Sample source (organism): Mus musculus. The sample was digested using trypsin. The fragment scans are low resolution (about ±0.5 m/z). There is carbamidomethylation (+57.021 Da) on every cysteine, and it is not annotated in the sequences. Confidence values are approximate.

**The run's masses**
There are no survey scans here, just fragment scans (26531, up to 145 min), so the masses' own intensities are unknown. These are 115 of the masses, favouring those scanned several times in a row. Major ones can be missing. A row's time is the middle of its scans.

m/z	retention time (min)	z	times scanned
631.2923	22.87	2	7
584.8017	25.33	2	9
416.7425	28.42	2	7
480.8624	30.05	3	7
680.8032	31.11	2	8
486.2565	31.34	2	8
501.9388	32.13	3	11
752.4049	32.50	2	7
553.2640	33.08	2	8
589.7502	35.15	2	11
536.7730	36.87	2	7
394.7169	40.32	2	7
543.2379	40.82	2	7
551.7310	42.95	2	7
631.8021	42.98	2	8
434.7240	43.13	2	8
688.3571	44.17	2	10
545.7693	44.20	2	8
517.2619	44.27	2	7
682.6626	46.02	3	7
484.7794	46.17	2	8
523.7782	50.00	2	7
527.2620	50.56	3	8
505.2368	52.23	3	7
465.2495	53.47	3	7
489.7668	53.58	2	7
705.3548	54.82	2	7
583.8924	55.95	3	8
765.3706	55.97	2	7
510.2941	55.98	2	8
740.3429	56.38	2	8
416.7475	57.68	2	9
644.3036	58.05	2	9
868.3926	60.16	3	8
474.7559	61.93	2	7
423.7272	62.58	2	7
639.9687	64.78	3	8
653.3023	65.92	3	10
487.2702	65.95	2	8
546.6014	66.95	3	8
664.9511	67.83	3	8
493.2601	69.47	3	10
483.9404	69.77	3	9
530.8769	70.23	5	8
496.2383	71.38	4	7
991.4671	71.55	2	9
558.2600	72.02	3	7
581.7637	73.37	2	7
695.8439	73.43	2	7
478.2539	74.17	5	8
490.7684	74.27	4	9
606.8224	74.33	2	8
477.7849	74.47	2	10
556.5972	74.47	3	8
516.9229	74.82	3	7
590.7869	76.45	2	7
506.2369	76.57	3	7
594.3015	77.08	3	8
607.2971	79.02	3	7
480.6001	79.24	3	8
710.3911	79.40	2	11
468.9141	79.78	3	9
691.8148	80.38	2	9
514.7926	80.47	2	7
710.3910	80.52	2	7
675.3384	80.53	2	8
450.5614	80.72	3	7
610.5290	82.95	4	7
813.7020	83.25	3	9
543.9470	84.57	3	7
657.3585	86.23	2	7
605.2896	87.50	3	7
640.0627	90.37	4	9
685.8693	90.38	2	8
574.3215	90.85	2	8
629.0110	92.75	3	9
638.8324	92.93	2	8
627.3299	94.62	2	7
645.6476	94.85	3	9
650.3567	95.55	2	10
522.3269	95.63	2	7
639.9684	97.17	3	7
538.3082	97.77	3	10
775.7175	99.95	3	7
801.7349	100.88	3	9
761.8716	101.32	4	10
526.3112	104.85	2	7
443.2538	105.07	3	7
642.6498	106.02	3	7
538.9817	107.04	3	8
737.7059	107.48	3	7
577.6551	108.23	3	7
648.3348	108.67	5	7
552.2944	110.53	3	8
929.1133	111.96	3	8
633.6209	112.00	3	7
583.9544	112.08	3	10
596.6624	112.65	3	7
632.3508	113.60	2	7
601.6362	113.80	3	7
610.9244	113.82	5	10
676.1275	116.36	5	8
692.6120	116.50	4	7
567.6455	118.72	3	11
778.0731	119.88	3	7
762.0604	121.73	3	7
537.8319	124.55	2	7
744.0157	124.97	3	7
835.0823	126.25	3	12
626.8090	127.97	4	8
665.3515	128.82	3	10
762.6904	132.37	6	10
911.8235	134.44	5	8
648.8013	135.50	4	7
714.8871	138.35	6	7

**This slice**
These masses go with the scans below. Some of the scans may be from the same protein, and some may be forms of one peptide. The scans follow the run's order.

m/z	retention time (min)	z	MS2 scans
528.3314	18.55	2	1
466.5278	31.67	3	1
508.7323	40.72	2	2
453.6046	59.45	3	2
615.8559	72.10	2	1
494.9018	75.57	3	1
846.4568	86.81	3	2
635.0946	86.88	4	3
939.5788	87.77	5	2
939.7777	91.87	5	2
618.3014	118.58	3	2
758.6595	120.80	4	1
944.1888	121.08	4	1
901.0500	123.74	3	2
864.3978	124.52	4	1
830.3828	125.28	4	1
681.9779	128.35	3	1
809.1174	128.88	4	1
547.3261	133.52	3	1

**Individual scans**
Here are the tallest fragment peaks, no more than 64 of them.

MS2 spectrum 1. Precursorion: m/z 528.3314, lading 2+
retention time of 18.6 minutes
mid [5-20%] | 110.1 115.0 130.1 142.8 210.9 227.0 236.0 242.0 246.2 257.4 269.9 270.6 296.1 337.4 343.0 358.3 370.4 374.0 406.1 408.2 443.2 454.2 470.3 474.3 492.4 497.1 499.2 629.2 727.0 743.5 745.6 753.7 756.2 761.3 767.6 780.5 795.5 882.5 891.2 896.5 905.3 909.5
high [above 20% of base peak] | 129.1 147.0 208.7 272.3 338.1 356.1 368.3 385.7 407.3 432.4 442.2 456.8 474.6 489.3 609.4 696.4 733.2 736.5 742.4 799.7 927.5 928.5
Peak identities:
y1: 147.0
y2: 246.2
y7: 742.4
y8: 799.7
y9: 927.5
b9: 909.5
y1-H2O: 129.1
b3-H2O: 296.1
b6-NH3: 609.4
b7-NH3: 696.4
y7 isotope: 743.5
Suggested sequence: KKGNVVSPVK
Confidence: 98%
Alternative assignments: -
Source protein: Pro-cathepsin H (Ctsh, P49935)

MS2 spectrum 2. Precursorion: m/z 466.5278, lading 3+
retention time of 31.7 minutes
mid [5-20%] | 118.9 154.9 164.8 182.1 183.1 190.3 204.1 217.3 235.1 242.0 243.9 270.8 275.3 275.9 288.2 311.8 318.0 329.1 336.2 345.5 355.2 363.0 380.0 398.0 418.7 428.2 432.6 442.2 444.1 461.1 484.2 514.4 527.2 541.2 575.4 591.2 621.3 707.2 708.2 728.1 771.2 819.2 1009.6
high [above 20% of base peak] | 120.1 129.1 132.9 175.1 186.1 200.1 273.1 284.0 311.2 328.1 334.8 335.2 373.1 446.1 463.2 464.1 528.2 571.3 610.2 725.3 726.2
Peak identities:
y1: 175.1
y2: 335.2
y3: 463.2
y4: 610.2
y5: 725.3
b2: 200.1
b3: 328.1
b5++: 273.1
b2-H2O: 182.1
b3-NH3: 311.2
imm. F: 120.1
y3 isotope: 464.1
Suggested sequence: QAQCGQDFQCR
Confidence: 99%
Alternative assignments: -
Source protein: Complement component C8 alpha chain (C8a, Q8K182)

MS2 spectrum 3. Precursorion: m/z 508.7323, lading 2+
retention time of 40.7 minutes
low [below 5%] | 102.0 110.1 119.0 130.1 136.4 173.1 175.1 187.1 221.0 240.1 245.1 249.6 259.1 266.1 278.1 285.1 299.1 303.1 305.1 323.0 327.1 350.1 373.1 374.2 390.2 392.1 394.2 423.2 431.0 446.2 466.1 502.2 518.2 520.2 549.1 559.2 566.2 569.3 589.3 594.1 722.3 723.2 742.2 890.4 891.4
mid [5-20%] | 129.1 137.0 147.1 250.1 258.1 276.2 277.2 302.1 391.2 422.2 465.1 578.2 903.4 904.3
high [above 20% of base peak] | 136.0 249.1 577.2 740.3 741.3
Peak identities:
y1: 147.1
y2: 276.2
y3: 391.2
y4: 520.2
y5: 577.2
y6: 740.3
y7: 903.4
b2: 277.2
y1-H2O: 129.1
y2-H2O: 258.1
y3-H2O: 373.1
y4-H2O: 502.2
y5-H2O: 559.2
y6-H2O: 722.3
b3-H2O: 422.2
a2: 249.1
imm. Y: 136.0
y3 isotope: 392.1
y5 isotope: 578.2
Suggested sequence: LYYGEDEK
Confidence: 99%
Alternative assignments: -
Source protein: Complement component C8 alpha chain (C8a, Q8K182)

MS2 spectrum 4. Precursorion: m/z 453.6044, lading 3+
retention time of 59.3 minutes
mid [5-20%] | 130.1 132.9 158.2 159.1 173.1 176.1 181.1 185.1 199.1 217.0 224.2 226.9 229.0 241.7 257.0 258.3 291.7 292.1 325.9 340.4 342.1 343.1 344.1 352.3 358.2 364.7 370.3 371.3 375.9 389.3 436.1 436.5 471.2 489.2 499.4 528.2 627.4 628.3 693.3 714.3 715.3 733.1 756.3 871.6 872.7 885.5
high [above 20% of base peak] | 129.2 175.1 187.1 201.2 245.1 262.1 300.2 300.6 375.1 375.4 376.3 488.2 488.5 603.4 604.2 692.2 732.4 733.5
Peak identities:
y1: 175.1
y2: 262.1
y3: 375.4
y4: 488.5
y5: 603.4
y6: 732.4
b2++: 129.2
b3: 370.3
b5: 528.2
b6: 627.4
b7: 756.3
b8: 871.6
b3-H2O: 352.3
y4++ or y2-NH3: 245.1
b4 or y4-NH3: 471.2
y5 isotope: 604.2
b8 isotope: 872.7
Suggested sequence: KKITGVEDIISR
Confidence: 99%
Alternative assignments: -
Source protein: Complement component C8 alpha chain (C8a, Q8K182)

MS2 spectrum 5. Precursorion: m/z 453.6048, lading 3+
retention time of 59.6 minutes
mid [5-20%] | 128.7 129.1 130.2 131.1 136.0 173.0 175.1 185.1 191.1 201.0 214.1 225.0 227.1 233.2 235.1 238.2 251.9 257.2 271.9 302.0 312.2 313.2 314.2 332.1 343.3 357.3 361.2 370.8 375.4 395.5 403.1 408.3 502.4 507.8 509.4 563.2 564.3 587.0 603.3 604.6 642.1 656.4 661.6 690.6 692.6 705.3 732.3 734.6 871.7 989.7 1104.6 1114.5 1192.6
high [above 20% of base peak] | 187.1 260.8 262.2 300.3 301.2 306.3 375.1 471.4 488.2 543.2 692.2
The same precursor as scan 4 and at about the same time. Shared peaks include that scan's b2++, b8, y1, y2, y3, y4, y5 and y6.
Peak identities:
y1: 175.1
y2: 262.2
y3: 375.1
y4: 488.2
y5: 603.3
y6: 732.3
y9: 989.7
b2: 257.2
b2++: 129.1
b4: 471.4
b6++: 314.2
b8: 871.7
y3-H2O: 357.3
Suggested sequence: KKITGVEDIISR
Confidence: 99%
Alternative assignments: -
Source protein: Complement component C8 alpha chain (C8a, Q8K182)

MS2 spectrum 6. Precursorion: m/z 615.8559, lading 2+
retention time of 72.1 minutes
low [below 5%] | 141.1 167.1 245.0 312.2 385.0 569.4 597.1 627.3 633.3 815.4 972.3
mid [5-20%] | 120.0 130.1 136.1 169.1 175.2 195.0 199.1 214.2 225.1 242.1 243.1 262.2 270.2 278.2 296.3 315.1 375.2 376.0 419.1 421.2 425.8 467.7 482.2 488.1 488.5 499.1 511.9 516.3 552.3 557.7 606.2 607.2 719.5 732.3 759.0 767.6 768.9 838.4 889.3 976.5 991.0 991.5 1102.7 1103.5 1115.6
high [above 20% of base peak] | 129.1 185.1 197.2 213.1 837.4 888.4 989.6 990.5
Compared with scan 4, this peptide measures about 128.09 Da lighter. Shared peaks include scan 4's y1, y2, y3, y4 and y6. Shifted by that mass: that scan's b3 to 242.1 (b2 here).
Peak identities:
y1: 175.2
y2: 262.2
y3: 375.2
y4: 488.5
y6: 732.3
y8: 888.4
y9: 989.6
y10: 1102.7
b2: 242.1
b2-NH3: 225.1
b5-NH3: 482.2
y8 isotope: 889.3
y9 isotope: 990.5
y10 isotope: 1103.5
Suggested sequence: KITGVEDIISR
Confidence: 99%
Alternative assignments: -
Source protein: Complement component C8 alpha chain (C8a, Q8K182)

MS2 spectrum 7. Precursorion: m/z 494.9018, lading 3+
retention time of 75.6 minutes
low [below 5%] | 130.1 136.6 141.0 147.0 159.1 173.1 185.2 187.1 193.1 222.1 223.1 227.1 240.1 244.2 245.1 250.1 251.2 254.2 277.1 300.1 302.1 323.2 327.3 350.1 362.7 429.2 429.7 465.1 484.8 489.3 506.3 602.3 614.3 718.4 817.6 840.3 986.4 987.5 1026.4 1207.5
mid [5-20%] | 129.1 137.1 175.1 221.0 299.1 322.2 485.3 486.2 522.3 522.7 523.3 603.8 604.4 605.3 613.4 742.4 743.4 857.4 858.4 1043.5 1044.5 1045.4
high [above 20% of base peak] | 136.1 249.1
Compared with scan 3, this peptide measures about 466.23 Da heavier. Recurring here: that scan's b2. Shifted by that mass: that scan's y1 to 613.4 (y4 here), y2 to 742.4 (y5 here), y3 to 857.4 (y6 here), y4 to 986.4 (y7 here), y5 to 1043.5 (y8 here).
Peak identities:
y1: 175.1
y2: 322.2
y3: 485.3
y4: 613.4
y5: 742.4
y6: 857.4
y6++: 429.2
y7: 986.4
y8: 1043.5
y8++: 522.3
y9++: 603.8
b2: 277.1
y7-H2O++: 484.8
a2: 249.1
imm. Y: 136.1
y3 isotope: 486.2
y4 isotope: 614.3
y5 isotope: 743.4
y6 isotope: 858.4
y8 isotope: 1044.5
Suggested sequence: LYYGEDEKYFR
Confidence: 99%
Alternative assignments: -
Source protein: Complement component C8 alpha chain (C8a, Q8K182)

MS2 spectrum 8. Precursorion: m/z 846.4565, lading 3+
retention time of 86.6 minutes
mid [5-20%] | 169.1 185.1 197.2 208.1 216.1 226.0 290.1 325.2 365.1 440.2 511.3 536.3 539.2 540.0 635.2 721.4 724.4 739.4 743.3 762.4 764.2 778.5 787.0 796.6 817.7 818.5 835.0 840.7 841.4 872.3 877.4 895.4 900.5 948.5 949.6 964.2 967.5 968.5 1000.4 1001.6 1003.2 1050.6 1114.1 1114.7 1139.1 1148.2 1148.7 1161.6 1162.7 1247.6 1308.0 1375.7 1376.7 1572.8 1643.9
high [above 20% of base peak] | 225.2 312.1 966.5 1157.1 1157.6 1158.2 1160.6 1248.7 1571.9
Peak identities:
y6: 536.3
y12: 1160.6
y13: 1247.6
y14: 1375.7
y16: 1571.9
y19++: 900.5
y21++: 1000.4
y24++: 1114.1
y25++: 1157.6
y26+++: 817.7
b2: 225.2
b3: 312.1
b5: 440.2
b6: 539.2
b8: 739.4
b10: 895.4
b11: 966.5
b21++: 1001.6
y2-H2O: 216.1
y25-H2O++: 1148.2
b4-H2O: 365.1
b8-H2O: 721.4
b11-H2O: 948.5
b18-NH3: 1643.9
a2: 197.2
a6: 511.3
y7 or b20+++: 635.2
parent-H2O+++: 840.7
b6 isotope: 540.0
b11 isotope: 967.5
y12 isotope: 1161.6
y14 isotope: 1376.7
y16 isotope: 1572.8
Suggested sequence: SHSAGVTVGVAPVKSPVSIEVTGSGSK
Confidence: 99%
Alternative assignments: -
Source protein: Complement component C8 alpha chain (C8a, Q8K182)

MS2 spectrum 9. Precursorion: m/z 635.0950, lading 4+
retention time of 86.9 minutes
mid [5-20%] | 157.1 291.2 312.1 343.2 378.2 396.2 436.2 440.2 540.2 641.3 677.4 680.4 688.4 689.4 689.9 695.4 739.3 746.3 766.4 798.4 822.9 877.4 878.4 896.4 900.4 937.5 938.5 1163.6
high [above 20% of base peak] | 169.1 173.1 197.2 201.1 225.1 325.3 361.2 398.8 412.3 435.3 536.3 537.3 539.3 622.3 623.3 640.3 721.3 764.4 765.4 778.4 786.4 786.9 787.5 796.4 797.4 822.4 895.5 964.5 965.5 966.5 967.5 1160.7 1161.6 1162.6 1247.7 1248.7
The same neutral mass as scan 8, in a different charge state and at about the same time. The peaks in common include scan 8's b6, b8, b10, b11, y6, y12, y13 and y19++.
Peak identities:
y3: 291.2
y4: 378.2
y5: 435.3
y6: 536.3
y8: 764.4
y10: 964.5
y12: 1160.7
y13: 1247.7
y14++: 688.4
y16++: 786.9
y19++: 900.4
b2: 225.1
b3: 312.1
b5: 440.2
b6: 539.3
b7: 640.3
b8: 739.3
b9: 796.4
b9++: 398.8
b10: 895.5
b11: 966.5
b15++: 689.4
y4-NH3: 361.2
b7-H2O: 622.3
b8-H2O: 721.3
b15-H2O++: 680.4
a2: 197.2
a11: 938.5
b9-H2O or b17-H2O++: 778.4
y9 or b10-H2O: 877.4
y5 isotope: 436.2
y6 isotope: 537.3
b6 isotope: 540.2
b7-H2O isotope: 623.3
b7 isotope: 641.3
y8 isotope: 765.4
b9 isotope: 797.4
b10 isotope: 896.4
y10 isotope: 965.5
b11 isotope: 967.5
y12 isotope: 1161.6
y13 isotope: 1248.7
Suggested sequence: SHSAGVTVGVAPVKSPVSIEVTGSGSK
Confidence: 99%
Alternative assignments: -
Source protein: Complement component C8 alpha chain (C8a, Q8K182)

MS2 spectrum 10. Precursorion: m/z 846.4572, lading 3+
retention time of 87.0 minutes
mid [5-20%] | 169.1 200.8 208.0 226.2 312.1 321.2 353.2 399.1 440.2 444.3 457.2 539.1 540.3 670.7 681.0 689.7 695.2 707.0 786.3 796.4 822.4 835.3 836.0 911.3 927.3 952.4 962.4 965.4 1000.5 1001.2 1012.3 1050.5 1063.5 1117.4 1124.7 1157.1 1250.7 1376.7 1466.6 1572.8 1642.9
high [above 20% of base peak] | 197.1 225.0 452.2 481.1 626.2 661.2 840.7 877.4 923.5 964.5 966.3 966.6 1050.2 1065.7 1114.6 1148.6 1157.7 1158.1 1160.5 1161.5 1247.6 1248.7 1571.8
The same neutral mass as scan 9, at another charge and at about the same time. Shared peaks include scan 9's b5, b6, b9, b11, b15++, y10, y12 and y13.
Peak identities:
y9: 877.4
y10: 964.5
y12: 1160.5
y13: 1247.6
y16: 1571.8
y16++: 786.3
y17: 1642.9
y21++: 1000.5
y25++: 1157.1
b2: 225.0
b3: 312.1
b5: 440.2
b6: 539.1
b9: 796.4
b11: 966.6
b15++: 689.7
b20++: 952.4
a2: 197.1
y11 or b12: 1063.5
parent-H2O+++: 840.7
y10 isotope: 965.4
y12 isotope: 1161.5
y13 isotope: 1248.7
y16 isotope: 1572.8
Suggested sequence: SHSAGVTVGVAPVKSPVSIEVTGSGSK
Confidence: 99%
Alternative assignments: -
Source protein: Complement component C8 alpha chain (C8a, Q8K182)

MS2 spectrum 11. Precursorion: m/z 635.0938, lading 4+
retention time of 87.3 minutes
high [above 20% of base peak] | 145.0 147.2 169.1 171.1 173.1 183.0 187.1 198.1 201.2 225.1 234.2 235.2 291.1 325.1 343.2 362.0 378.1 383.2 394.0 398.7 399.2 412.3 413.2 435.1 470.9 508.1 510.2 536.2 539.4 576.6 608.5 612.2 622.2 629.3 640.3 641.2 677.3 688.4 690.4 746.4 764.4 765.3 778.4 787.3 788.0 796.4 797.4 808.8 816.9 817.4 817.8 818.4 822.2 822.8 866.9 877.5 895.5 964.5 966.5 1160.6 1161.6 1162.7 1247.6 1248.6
Same neutral mass as scan 8, in a different charge state. Recurring here: that scan's b2, b6, b10, b11, y6, y12, y13 and y26+++.
Peak identities:
y1: 147.2
y2: 234.2
y3: 291.1
y4: 378.1
y5: 435.1
y6: 536.2
y8: 764.4
y9: 877.5
y10: 964.5
y12: 1160.6
y13: 1247.6
y14++: 688.4
y17++: 822.2
y26+++: 817.8
b2: 225.1
b4: 383.2
b6: 539.4
b7: 640.3
b9: 796.4
b9++: 398.7
b10: 895.5
b11: 966.5
b17++: 787.3
y8-H2O: 746.4
b9-H2O or b17-H2O++: 778.4
y8 isotope: 765.3
b9 isotope: 797.4
y12 isotope: 1161.6
Suggested sequence: SHSAGVTVGVAPVKSPVSIEVTGSGSK
Confidence: 99%
Alternative assignments: -
Source protein: Complement component C8 alpha chain (C8a, Q8K182)

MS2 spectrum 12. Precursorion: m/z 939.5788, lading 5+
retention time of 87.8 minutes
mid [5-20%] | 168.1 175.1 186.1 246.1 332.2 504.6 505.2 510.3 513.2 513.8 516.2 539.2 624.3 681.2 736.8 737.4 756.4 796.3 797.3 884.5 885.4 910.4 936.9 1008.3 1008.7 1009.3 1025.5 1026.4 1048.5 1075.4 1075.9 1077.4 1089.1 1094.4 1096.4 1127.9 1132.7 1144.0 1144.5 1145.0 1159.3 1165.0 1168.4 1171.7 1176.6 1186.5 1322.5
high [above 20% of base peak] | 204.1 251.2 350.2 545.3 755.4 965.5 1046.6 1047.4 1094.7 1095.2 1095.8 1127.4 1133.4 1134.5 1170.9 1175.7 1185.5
Peak identities:
y1: 175.1
y5: 545.3
y7: 755.4
y8: 884.5
y9: 1047.4
y10: 1175.7
y12++: 736.8
y19++: 1144.0
y26+++: 1046.6
y30+++: 1170.9
b2: 251.2
b3: 350.2
b4: 510.3
b5: 624.3
b6: 681.2
b7: 796.3
b8: 910.4
b9: 1025.5
b9++: 513.2
b10: 1185.5
b3-H2O: 332.2
b10-NH3: 1168.4
y25+++ or b9-NH3: 1008.3
y28+++ or y18++: 1094.7
y7 isotope: 756.4
b7 isotope: 797.3
y8 isotope: 885.4
b9 isotope: 1026.4
y9 isotope: 1048.5
y10 isotope: 1176.6
b10 isotope: 1186.5
Suggested sequence: HLVCNGDNDCLDGSDESDCEDVRVTEDDCHQYEPIPGSER
Confidence: 99%
Alternative assignments: -
Source protein: Complement component C8 alpha chain (C8a, Q8K182)

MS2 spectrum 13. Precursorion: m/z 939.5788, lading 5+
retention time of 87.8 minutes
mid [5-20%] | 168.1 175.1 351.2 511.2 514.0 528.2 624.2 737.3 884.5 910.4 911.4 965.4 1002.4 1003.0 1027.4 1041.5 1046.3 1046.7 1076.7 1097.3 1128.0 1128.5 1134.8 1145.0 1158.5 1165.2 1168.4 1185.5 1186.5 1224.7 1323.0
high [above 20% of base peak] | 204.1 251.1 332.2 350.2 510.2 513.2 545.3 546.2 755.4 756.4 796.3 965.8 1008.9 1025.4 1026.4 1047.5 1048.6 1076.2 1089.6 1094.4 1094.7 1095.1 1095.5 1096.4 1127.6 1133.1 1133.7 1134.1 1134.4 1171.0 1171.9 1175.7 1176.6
Same precursor as scan 12 and at about the same time. The peaks in common include scan 12's b10, y1, y5, y7, y8, y9, y10 and y26+++.
Peak identities:
y1: 175.1
y5: 545.3
y7: 755.4
y8: 884.5
y9: 1047.5
y10: 1175.7
y24+++: 965.4
y26+++: 1046.7
y29+++: 1133.1
b2: 251.1
b3: 350.2
b4: 510.2
b5: 624.2
b7: 796.3
b8: 910.4
b9: 1025.4
b9++: 513.2
b10: 1185.5
y5-NH3: 528.2
y10-NH3: 1158.5
b3-H2O: 332.2
b10-NH3: 1168.4
b23-H2O++: 1323.0
y7-H2O or y12++: 737.3
y28+++ or y18++: 1094.4
b3 isotope: 351.2
y5 isotope: 546.2
y7 isotope: 756.4
y9 isotope: 1048.6
Suggested sequence: HLVCNGDNDCLDGSDESDCEDVRVTEDDCHQYEPIPGSER
Confidence: 99%
Alternative assignments: -
Source protein: Complement component C8 alpha chain (C8a, Q8K182)

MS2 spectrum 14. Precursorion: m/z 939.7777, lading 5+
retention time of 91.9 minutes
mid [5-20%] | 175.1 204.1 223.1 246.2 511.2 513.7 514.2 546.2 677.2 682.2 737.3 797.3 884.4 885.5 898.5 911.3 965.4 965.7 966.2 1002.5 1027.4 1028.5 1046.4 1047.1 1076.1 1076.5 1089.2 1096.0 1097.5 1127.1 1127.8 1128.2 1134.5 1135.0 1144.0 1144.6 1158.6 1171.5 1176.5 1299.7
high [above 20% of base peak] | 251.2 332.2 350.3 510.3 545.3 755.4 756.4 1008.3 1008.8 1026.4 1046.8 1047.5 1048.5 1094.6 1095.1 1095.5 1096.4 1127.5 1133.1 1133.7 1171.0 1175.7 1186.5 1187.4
Relative to scan 12, the neutral mass is about 0.99 Da heavier. Shared peaks include that scan's y1, y5, y7, y8, y9, y10, y19++ and y26+++.
Peak identities:
y1: 175.1
y5: 545.3
y7: 755.4
y8: 884.4
y9: 1047.5
y10: 1175.7
y19++: 1144.0
y24+++: 965.4
y26+++: 1046.8
y29+++: 1133.1
b2: 251.2
b3: 350.3
b4: 510.3
b6: 682.2
b7: 797.3
b8: 911.3
b9: 1026.4
b9++: 513.7
b10: 1186.5
b11: 1299.7
y10-NH3: 1158.6
b3-H2O: 332.2
a2: 223.1
y28+++ or y18++: 1094.6
y5 isotope: 546.2
y7 isotope: 756.4
y8 isotope: 885.5
b9 isotope: 1027.4
y9 isotope: 1048.5
y10 isotope: 1176.5
b10 isotope: 1187.4
Suggested sequence: HLVCN[Deamidated]GDNDCLDGSDESDCEDVRVTEDDCHQYEPIPGSER
Confidence: 95%
Alternative assignments: -
Source protein: Complement component C8 alpha chain (C8a, Q8K182)

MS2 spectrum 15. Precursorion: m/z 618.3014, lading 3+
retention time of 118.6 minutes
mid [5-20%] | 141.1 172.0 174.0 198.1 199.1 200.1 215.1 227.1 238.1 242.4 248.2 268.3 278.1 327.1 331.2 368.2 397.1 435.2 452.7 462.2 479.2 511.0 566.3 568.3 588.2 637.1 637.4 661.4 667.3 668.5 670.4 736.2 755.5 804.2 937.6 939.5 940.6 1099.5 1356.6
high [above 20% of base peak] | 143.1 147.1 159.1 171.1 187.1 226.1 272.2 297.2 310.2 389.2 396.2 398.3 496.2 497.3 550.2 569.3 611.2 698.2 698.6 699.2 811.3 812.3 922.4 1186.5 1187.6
Peak identities:
y1: 147.1
y2: 310.2
y3: 496.2
y4: 611.2
y5: 698.2
y6: 811.3
y7: 939.5
y8: 1099.5
y9: 1186.5
y11: 1356.6
b2: 171.1
b3: 272.2
b5: 497.3
b6: 568.3
b7: 667.3
y7-NH3: 922.4
b11-H2O++: 569.3
a2: 143.1
b5-H2O or y3-NH3: 479.2
y8++ or b6-H2O: 550.2
imm. W: 159.1
y6 isotope: 812.3
y7 isotope: 940.6
Suggested sequence: AVTPQAVSCQLSDWYK
Confidence: 99%
Alternative assignments: -
Source protein: Complement component C8 alpha chain (C8a, Q8K182)

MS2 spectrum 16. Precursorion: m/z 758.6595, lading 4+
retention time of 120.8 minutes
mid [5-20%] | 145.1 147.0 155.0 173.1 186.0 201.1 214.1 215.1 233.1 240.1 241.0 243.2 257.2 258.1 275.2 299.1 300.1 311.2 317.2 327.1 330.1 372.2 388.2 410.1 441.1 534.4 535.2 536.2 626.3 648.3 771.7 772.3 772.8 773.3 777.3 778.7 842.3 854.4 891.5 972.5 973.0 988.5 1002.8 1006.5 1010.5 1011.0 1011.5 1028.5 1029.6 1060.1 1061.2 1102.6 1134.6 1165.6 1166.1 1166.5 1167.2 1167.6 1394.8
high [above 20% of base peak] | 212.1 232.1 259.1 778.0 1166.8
Peak identities:
y1: 147.0
y2: 275.2
y3: 388.2
y4: 535.2
y5: 648.3
y7: 891.5
y8: 1006.5
y9: 1134.6
y11: 1394.8
y17++: 1010.5
y18++: 1060.1
y20++: 1165.6
b2: 145.1
b3: 232.1
b4++: 173.1
y2-H2O: 257.2
y2-NH3: 258.1
y8-H2O: 988.5
y16-H2O++: 973.0
b3-H2O: 214.1
b4-H2O: 327.1
a4: 317.2
Suggested sequence: SGSLEEVPNVGVNKNIFLKDQDIFIQK
Confidence: 99%
Alternative assignments: -
Source protein: Biliverdin reductase A (Blvra, Q9CY64)

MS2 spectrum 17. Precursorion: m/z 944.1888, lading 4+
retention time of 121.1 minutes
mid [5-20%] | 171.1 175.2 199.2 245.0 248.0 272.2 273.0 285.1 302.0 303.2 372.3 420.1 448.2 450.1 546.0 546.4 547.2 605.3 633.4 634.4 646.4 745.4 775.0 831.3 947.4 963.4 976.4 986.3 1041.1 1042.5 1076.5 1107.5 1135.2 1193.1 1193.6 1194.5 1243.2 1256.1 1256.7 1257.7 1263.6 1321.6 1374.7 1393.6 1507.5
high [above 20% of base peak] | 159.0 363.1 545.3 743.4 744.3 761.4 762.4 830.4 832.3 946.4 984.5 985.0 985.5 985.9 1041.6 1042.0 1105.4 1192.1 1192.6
Peak identities:
y1: 175.2
y3: 448.2
y4: 545.3
y5: 646.4
y6: 743.4
y7: 830.4
y9: 1105.4
y10: 1192.6
y11: 1263.6
y13: 1507.5
b5: 633.4
b6: 761.4
b14++: 775.0
b18++: 984.5
b19++: 1041.1
b21++: 1192.1
b22++: 1256.1
b2-NH3: 303.2
a5: 605.3
y6++ or b6-H2O++: 372.3
imm. W: 159.0
b5 isotope: 634.4
y6 isotope: 744.3
b6 isotope: 762.4
y7 isotope: 831.3
Suggested sequence: YRSLLQPSKFGGTICSGDIWDEASCDSPTPCLR
Confidence: 99%
Alternative assignments: -
Source protein: Complement component C8 alpha chain (C8a, Q8K182)

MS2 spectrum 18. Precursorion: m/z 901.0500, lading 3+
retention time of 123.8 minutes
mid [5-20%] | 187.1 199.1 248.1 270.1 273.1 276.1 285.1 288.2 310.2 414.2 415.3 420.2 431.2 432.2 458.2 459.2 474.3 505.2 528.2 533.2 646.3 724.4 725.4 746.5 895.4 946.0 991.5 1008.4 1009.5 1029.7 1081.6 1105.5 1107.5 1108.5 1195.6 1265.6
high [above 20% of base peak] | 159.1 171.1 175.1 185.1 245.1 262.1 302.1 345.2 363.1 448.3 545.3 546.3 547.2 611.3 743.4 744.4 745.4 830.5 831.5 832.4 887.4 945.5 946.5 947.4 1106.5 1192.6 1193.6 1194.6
Compared with scan 17, this peptide measures about 1072.60 Da lighter. The peaks in common include scan 17's y1, y3, y4, y5, y6, y7, y9 and y10.
Peak identities:
y1: 175.1
y2: 288.2
y3: 448.3
y4: 545.3
y5: 646.3
y6: 743.4
y7: 830.5
y8: 945.5
y9: 1105.5
y10: 1192.6
b3: 262.1
b4: 363.1
b9: 895.4
b10: 1008.4
b2-H2O: 187.1
b4-H2O: 345.2
b5-H2O: 458.2
imm. W: 159.1
Suggested sequence: FGGTICSGDIWDEASCDSPTPCLR
Confidence: 99%
Alternative assignments: -
Source protein: Complement component C8 alpha chain (C8a, Q8K182)

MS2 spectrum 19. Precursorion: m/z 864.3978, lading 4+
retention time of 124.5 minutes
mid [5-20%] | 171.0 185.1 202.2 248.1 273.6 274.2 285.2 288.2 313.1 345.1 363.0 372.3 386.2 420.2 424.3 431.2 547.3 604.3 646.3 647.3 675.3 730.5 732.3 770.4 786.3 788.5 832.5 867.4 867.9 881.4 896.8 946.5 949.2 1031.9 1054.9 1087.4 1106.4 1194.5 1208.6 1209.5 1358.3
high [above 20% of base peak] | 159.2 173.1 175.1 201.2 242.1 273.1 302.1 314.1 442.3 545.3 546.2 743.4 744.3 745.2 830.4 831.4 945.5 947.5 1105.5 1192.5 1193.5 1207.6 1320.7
Relative to scan 17, this peptide measures about 319.16 Da lighter. Shared peaks include scan 17's y1, y4, y5, y6, y7, y9 and y10. Shifted by that mass, divided by the ion's charge: scan 17's b5 to 314.1 (b3 here), b6 to 442.3 (b4 here), b19++ to 881.4 (b17++ here).
Peak identities:
y1: 175.1
y2: 288.2
y4: 545.3
y4++: 273.1
y5: 646.3
y6: 743.4
y6++: 372.3
y7: 830.4
y8: 945.5
y9: 1105.5
y10: 1192.5
b2: 201.2
b3: 314.1
b4: 442.3
b17++: 881.4
b19++: 1031.9
b4-H2O: 424.3
a2: 173.1
imm. W: 159.2
y4 isotope: 546.2
y7 isotope: 831.4
y8 isotope: 946.5
y9 isotope: 1106.4
y10 isotope: 1193.5
Suggested sequence: SLLQPSKFGGTICSGDIWDEASCDSPTPCLR
Confidence: 90%
Alternative assignments: -
Source protein: Complement component C8 alpha chain (C8a, Q8K182)

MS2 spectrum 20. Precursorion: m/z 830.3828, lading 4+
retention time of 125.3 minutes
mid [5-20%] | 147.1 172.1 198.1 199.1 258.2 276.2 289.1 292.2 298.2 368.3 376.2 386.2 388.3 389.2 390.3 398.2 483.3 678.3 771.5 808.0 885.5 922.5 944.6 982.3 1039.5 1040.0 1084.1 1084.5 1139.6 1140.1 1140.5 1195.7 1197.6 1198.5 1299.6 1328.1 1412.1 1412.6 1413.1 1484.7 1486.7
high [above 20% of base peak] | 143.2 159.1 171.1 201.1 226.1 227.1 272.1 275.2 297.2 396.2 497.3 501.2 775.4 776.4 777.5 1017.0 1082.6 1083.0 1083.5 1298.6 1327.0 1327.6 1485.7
Compared with scan 15, the neutral mass is about 1465.62 Da heavier. The peaks in common include scan 15's b2, b3, b5 and y1.
Peak identities:
y1: 147.1
y2: 275.2
y5: 678.3
y6: 775.4
y6++: 388.3
y7: 922.5
y9: 1197.6
y10: 1298.6
y11: 1484.7
y20++: 1327.0
y26+++: 1083.5
b2: 171.1
b3: 272.1
b5: 497.3
y2-NH3: 258.2
a2: 143.2
y8 or y16++: 1082.6
imm. W: 159.1
y6 isotope: 776.4
y9 isotope: 1198.5
y10 isotope: 1299.6
y11 isotope: 1485.7
Suggested sequence: AVTPQAVSCQLSDWYKWTDCFPCQDKK
Confidence: 99%
Alternative assignments: -
Source protein: Complement component C8 alpha chain (C8a, Q8K182)

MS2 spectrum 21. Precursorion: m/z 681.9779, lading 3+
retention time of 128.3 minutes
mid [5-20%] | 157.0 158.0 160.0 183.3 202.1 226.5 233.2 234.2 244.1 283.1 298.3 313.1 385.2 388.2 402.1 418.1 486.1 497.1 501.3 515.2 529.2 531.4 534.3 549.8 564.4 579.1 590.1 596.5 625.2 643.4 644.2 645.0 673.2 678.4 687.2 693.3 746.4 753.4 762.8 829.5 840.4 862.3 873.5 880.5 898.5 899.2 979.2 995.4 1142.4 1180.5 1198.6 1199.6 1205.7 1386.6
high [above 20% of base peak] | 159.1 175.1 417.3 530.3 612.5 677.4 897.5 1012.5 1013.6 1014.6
Peak identities:
y1: 175.1
y3: 417.3
y4: 530.3
y5: 677.4
y6: 840.4
y7: 897.5
y8: 1012.5
y10: 1198.6
b2: 202.1
b3: 388.2
y7-NH3: 880.5
y10-H2O: 1180.5
b5-NH3: 515.2
imm. W: 159.1
y3 isotope: 418.1
y4 isotope: 531.4
y5 isotope: 678.4
y8 isotope: 1013.6
Suggested sequence: NSWGSQWGEN[Deamidated]GYFLIER
Confidence: 95%
Alternative assignments: -
Source protein: Pro-cathepsin H (Ctsh, P49935)

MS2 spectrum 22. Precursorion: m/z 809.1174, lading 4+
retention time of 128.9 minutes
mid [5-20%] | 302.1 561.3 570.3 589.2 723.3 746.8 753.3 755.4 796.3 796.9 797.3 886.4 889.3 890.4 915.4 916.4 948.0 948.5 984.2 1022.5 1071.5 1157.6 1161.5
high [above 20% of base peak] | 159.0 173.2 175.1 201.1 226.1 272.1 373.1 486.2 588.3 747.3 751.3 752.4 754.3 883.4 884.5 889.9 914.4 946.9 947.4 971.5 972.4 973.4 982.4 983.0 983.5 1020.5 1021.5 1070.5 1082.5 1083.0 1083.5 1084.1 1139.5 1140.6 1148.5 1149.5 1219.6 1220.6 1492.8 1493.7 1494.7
Peak identities: none made
Suggested sequence: not identified

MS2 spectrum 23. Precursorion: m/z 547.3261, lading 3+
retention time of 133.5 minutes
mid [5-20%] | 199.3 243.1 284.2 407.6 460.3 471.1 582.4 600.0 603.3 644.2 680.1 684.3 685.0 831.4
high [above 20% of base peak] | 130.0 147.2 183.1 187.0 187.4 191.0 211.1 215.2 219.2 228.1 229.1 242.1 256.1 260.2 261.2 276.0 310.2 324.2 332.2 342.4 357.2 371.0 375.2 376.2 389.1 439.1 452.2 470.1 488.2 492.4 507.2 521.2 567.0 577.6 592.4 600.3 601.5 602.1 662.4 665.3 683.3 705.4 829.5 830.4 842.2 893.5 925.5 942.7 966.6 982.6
Peak identities:
y1: 147.2
y2: 260.2
y3: 375.2
y5: 601.5
y7: 829.5
y8: 942.7
b2: 215.2
b4: 389.1
b9: 925.5
b3-H2O: 284.2
y4 or b5: 488.2
y7 isotope: 830.4
Suggested sequence: LTSSVPLLNNILDIK
Confidence: 99%
Alternative assignments: -
Source protein: BPI fold-containing family A member 1 (Bpifa1, P97361)

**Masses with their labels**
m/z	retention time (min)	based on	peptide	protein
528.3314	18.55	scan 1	KKGNVVSPVK	Ctsh
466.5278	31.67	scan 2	QAQCGQDFQCR	C8a
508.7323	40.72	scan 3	LYYGEDEK	C8a
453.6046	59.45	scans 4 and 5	KKITGVEDIISR	C8a
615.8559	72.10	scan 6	KITGVEDIISR	C8a
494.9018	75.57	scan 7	LYYGEDEKYFR	C8a
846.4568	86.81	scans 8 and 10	SHSAGVTVGVAPVKSPVSIEVTGSGSK	C8a
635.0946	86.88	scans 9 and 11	SHSAGVTVGVAPVKSPVSIEVTGSGSK	C8a
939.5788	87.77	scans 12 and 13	HLVCNGDNDCLDGSDESDCEDVRVTEDDCHQYEPIPGSER	C8a
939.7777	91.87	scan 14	HLVCN[Deamidated]GDNDCLDGSDESDCEDVRVTEDDCHQYEPIPGSER	C8a
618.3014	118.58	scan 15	AVTPQAVSCQLSDWYK	C8a
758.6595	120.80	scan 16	SGSLEEVPNVGVNKNIFLKDQDIFIQK	Blvra
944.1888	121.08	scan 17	YRSLLQPSKFGGTICSGDIWDEASCDSPTPCLR	C8a
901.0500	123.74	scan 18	FGGTICSGDIWDEASCDSPTPCLR	C8a
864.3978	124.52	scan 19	SLLQPSKFGGTICSGDIWDEASCDSPTPCLR	C8a
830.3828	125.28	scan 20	AVTPQAVSCQLSDWYKWTDCFPCQDKK	C8a
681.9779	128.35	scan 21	NSWGSQWGEN[Deamidated]GYFLIER	Ctsh
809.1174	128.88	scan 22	no label	-
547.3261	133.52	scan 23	LTSSVPLLNNILDIK	Bpifa1

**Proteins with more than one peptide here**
- Scans 1 and 21: 2 peptides of Pro-cathepsin H (Ctsh, P49935). These scans cover residues 122-131 and 299-315 of its 333 residues.
- Scans 2, 3, 4, 5, 6, 7, 8, 9, 10, 11, 12, 13, 14, 15, 17, 18, 19 and 20: 12 peptides of Complement component C8 alpha chain (C8a, Q8K182). These scans cover residues 31-57, 60-103, 112-151, 197-207, 245-271 and 411-422 of its 587 residues.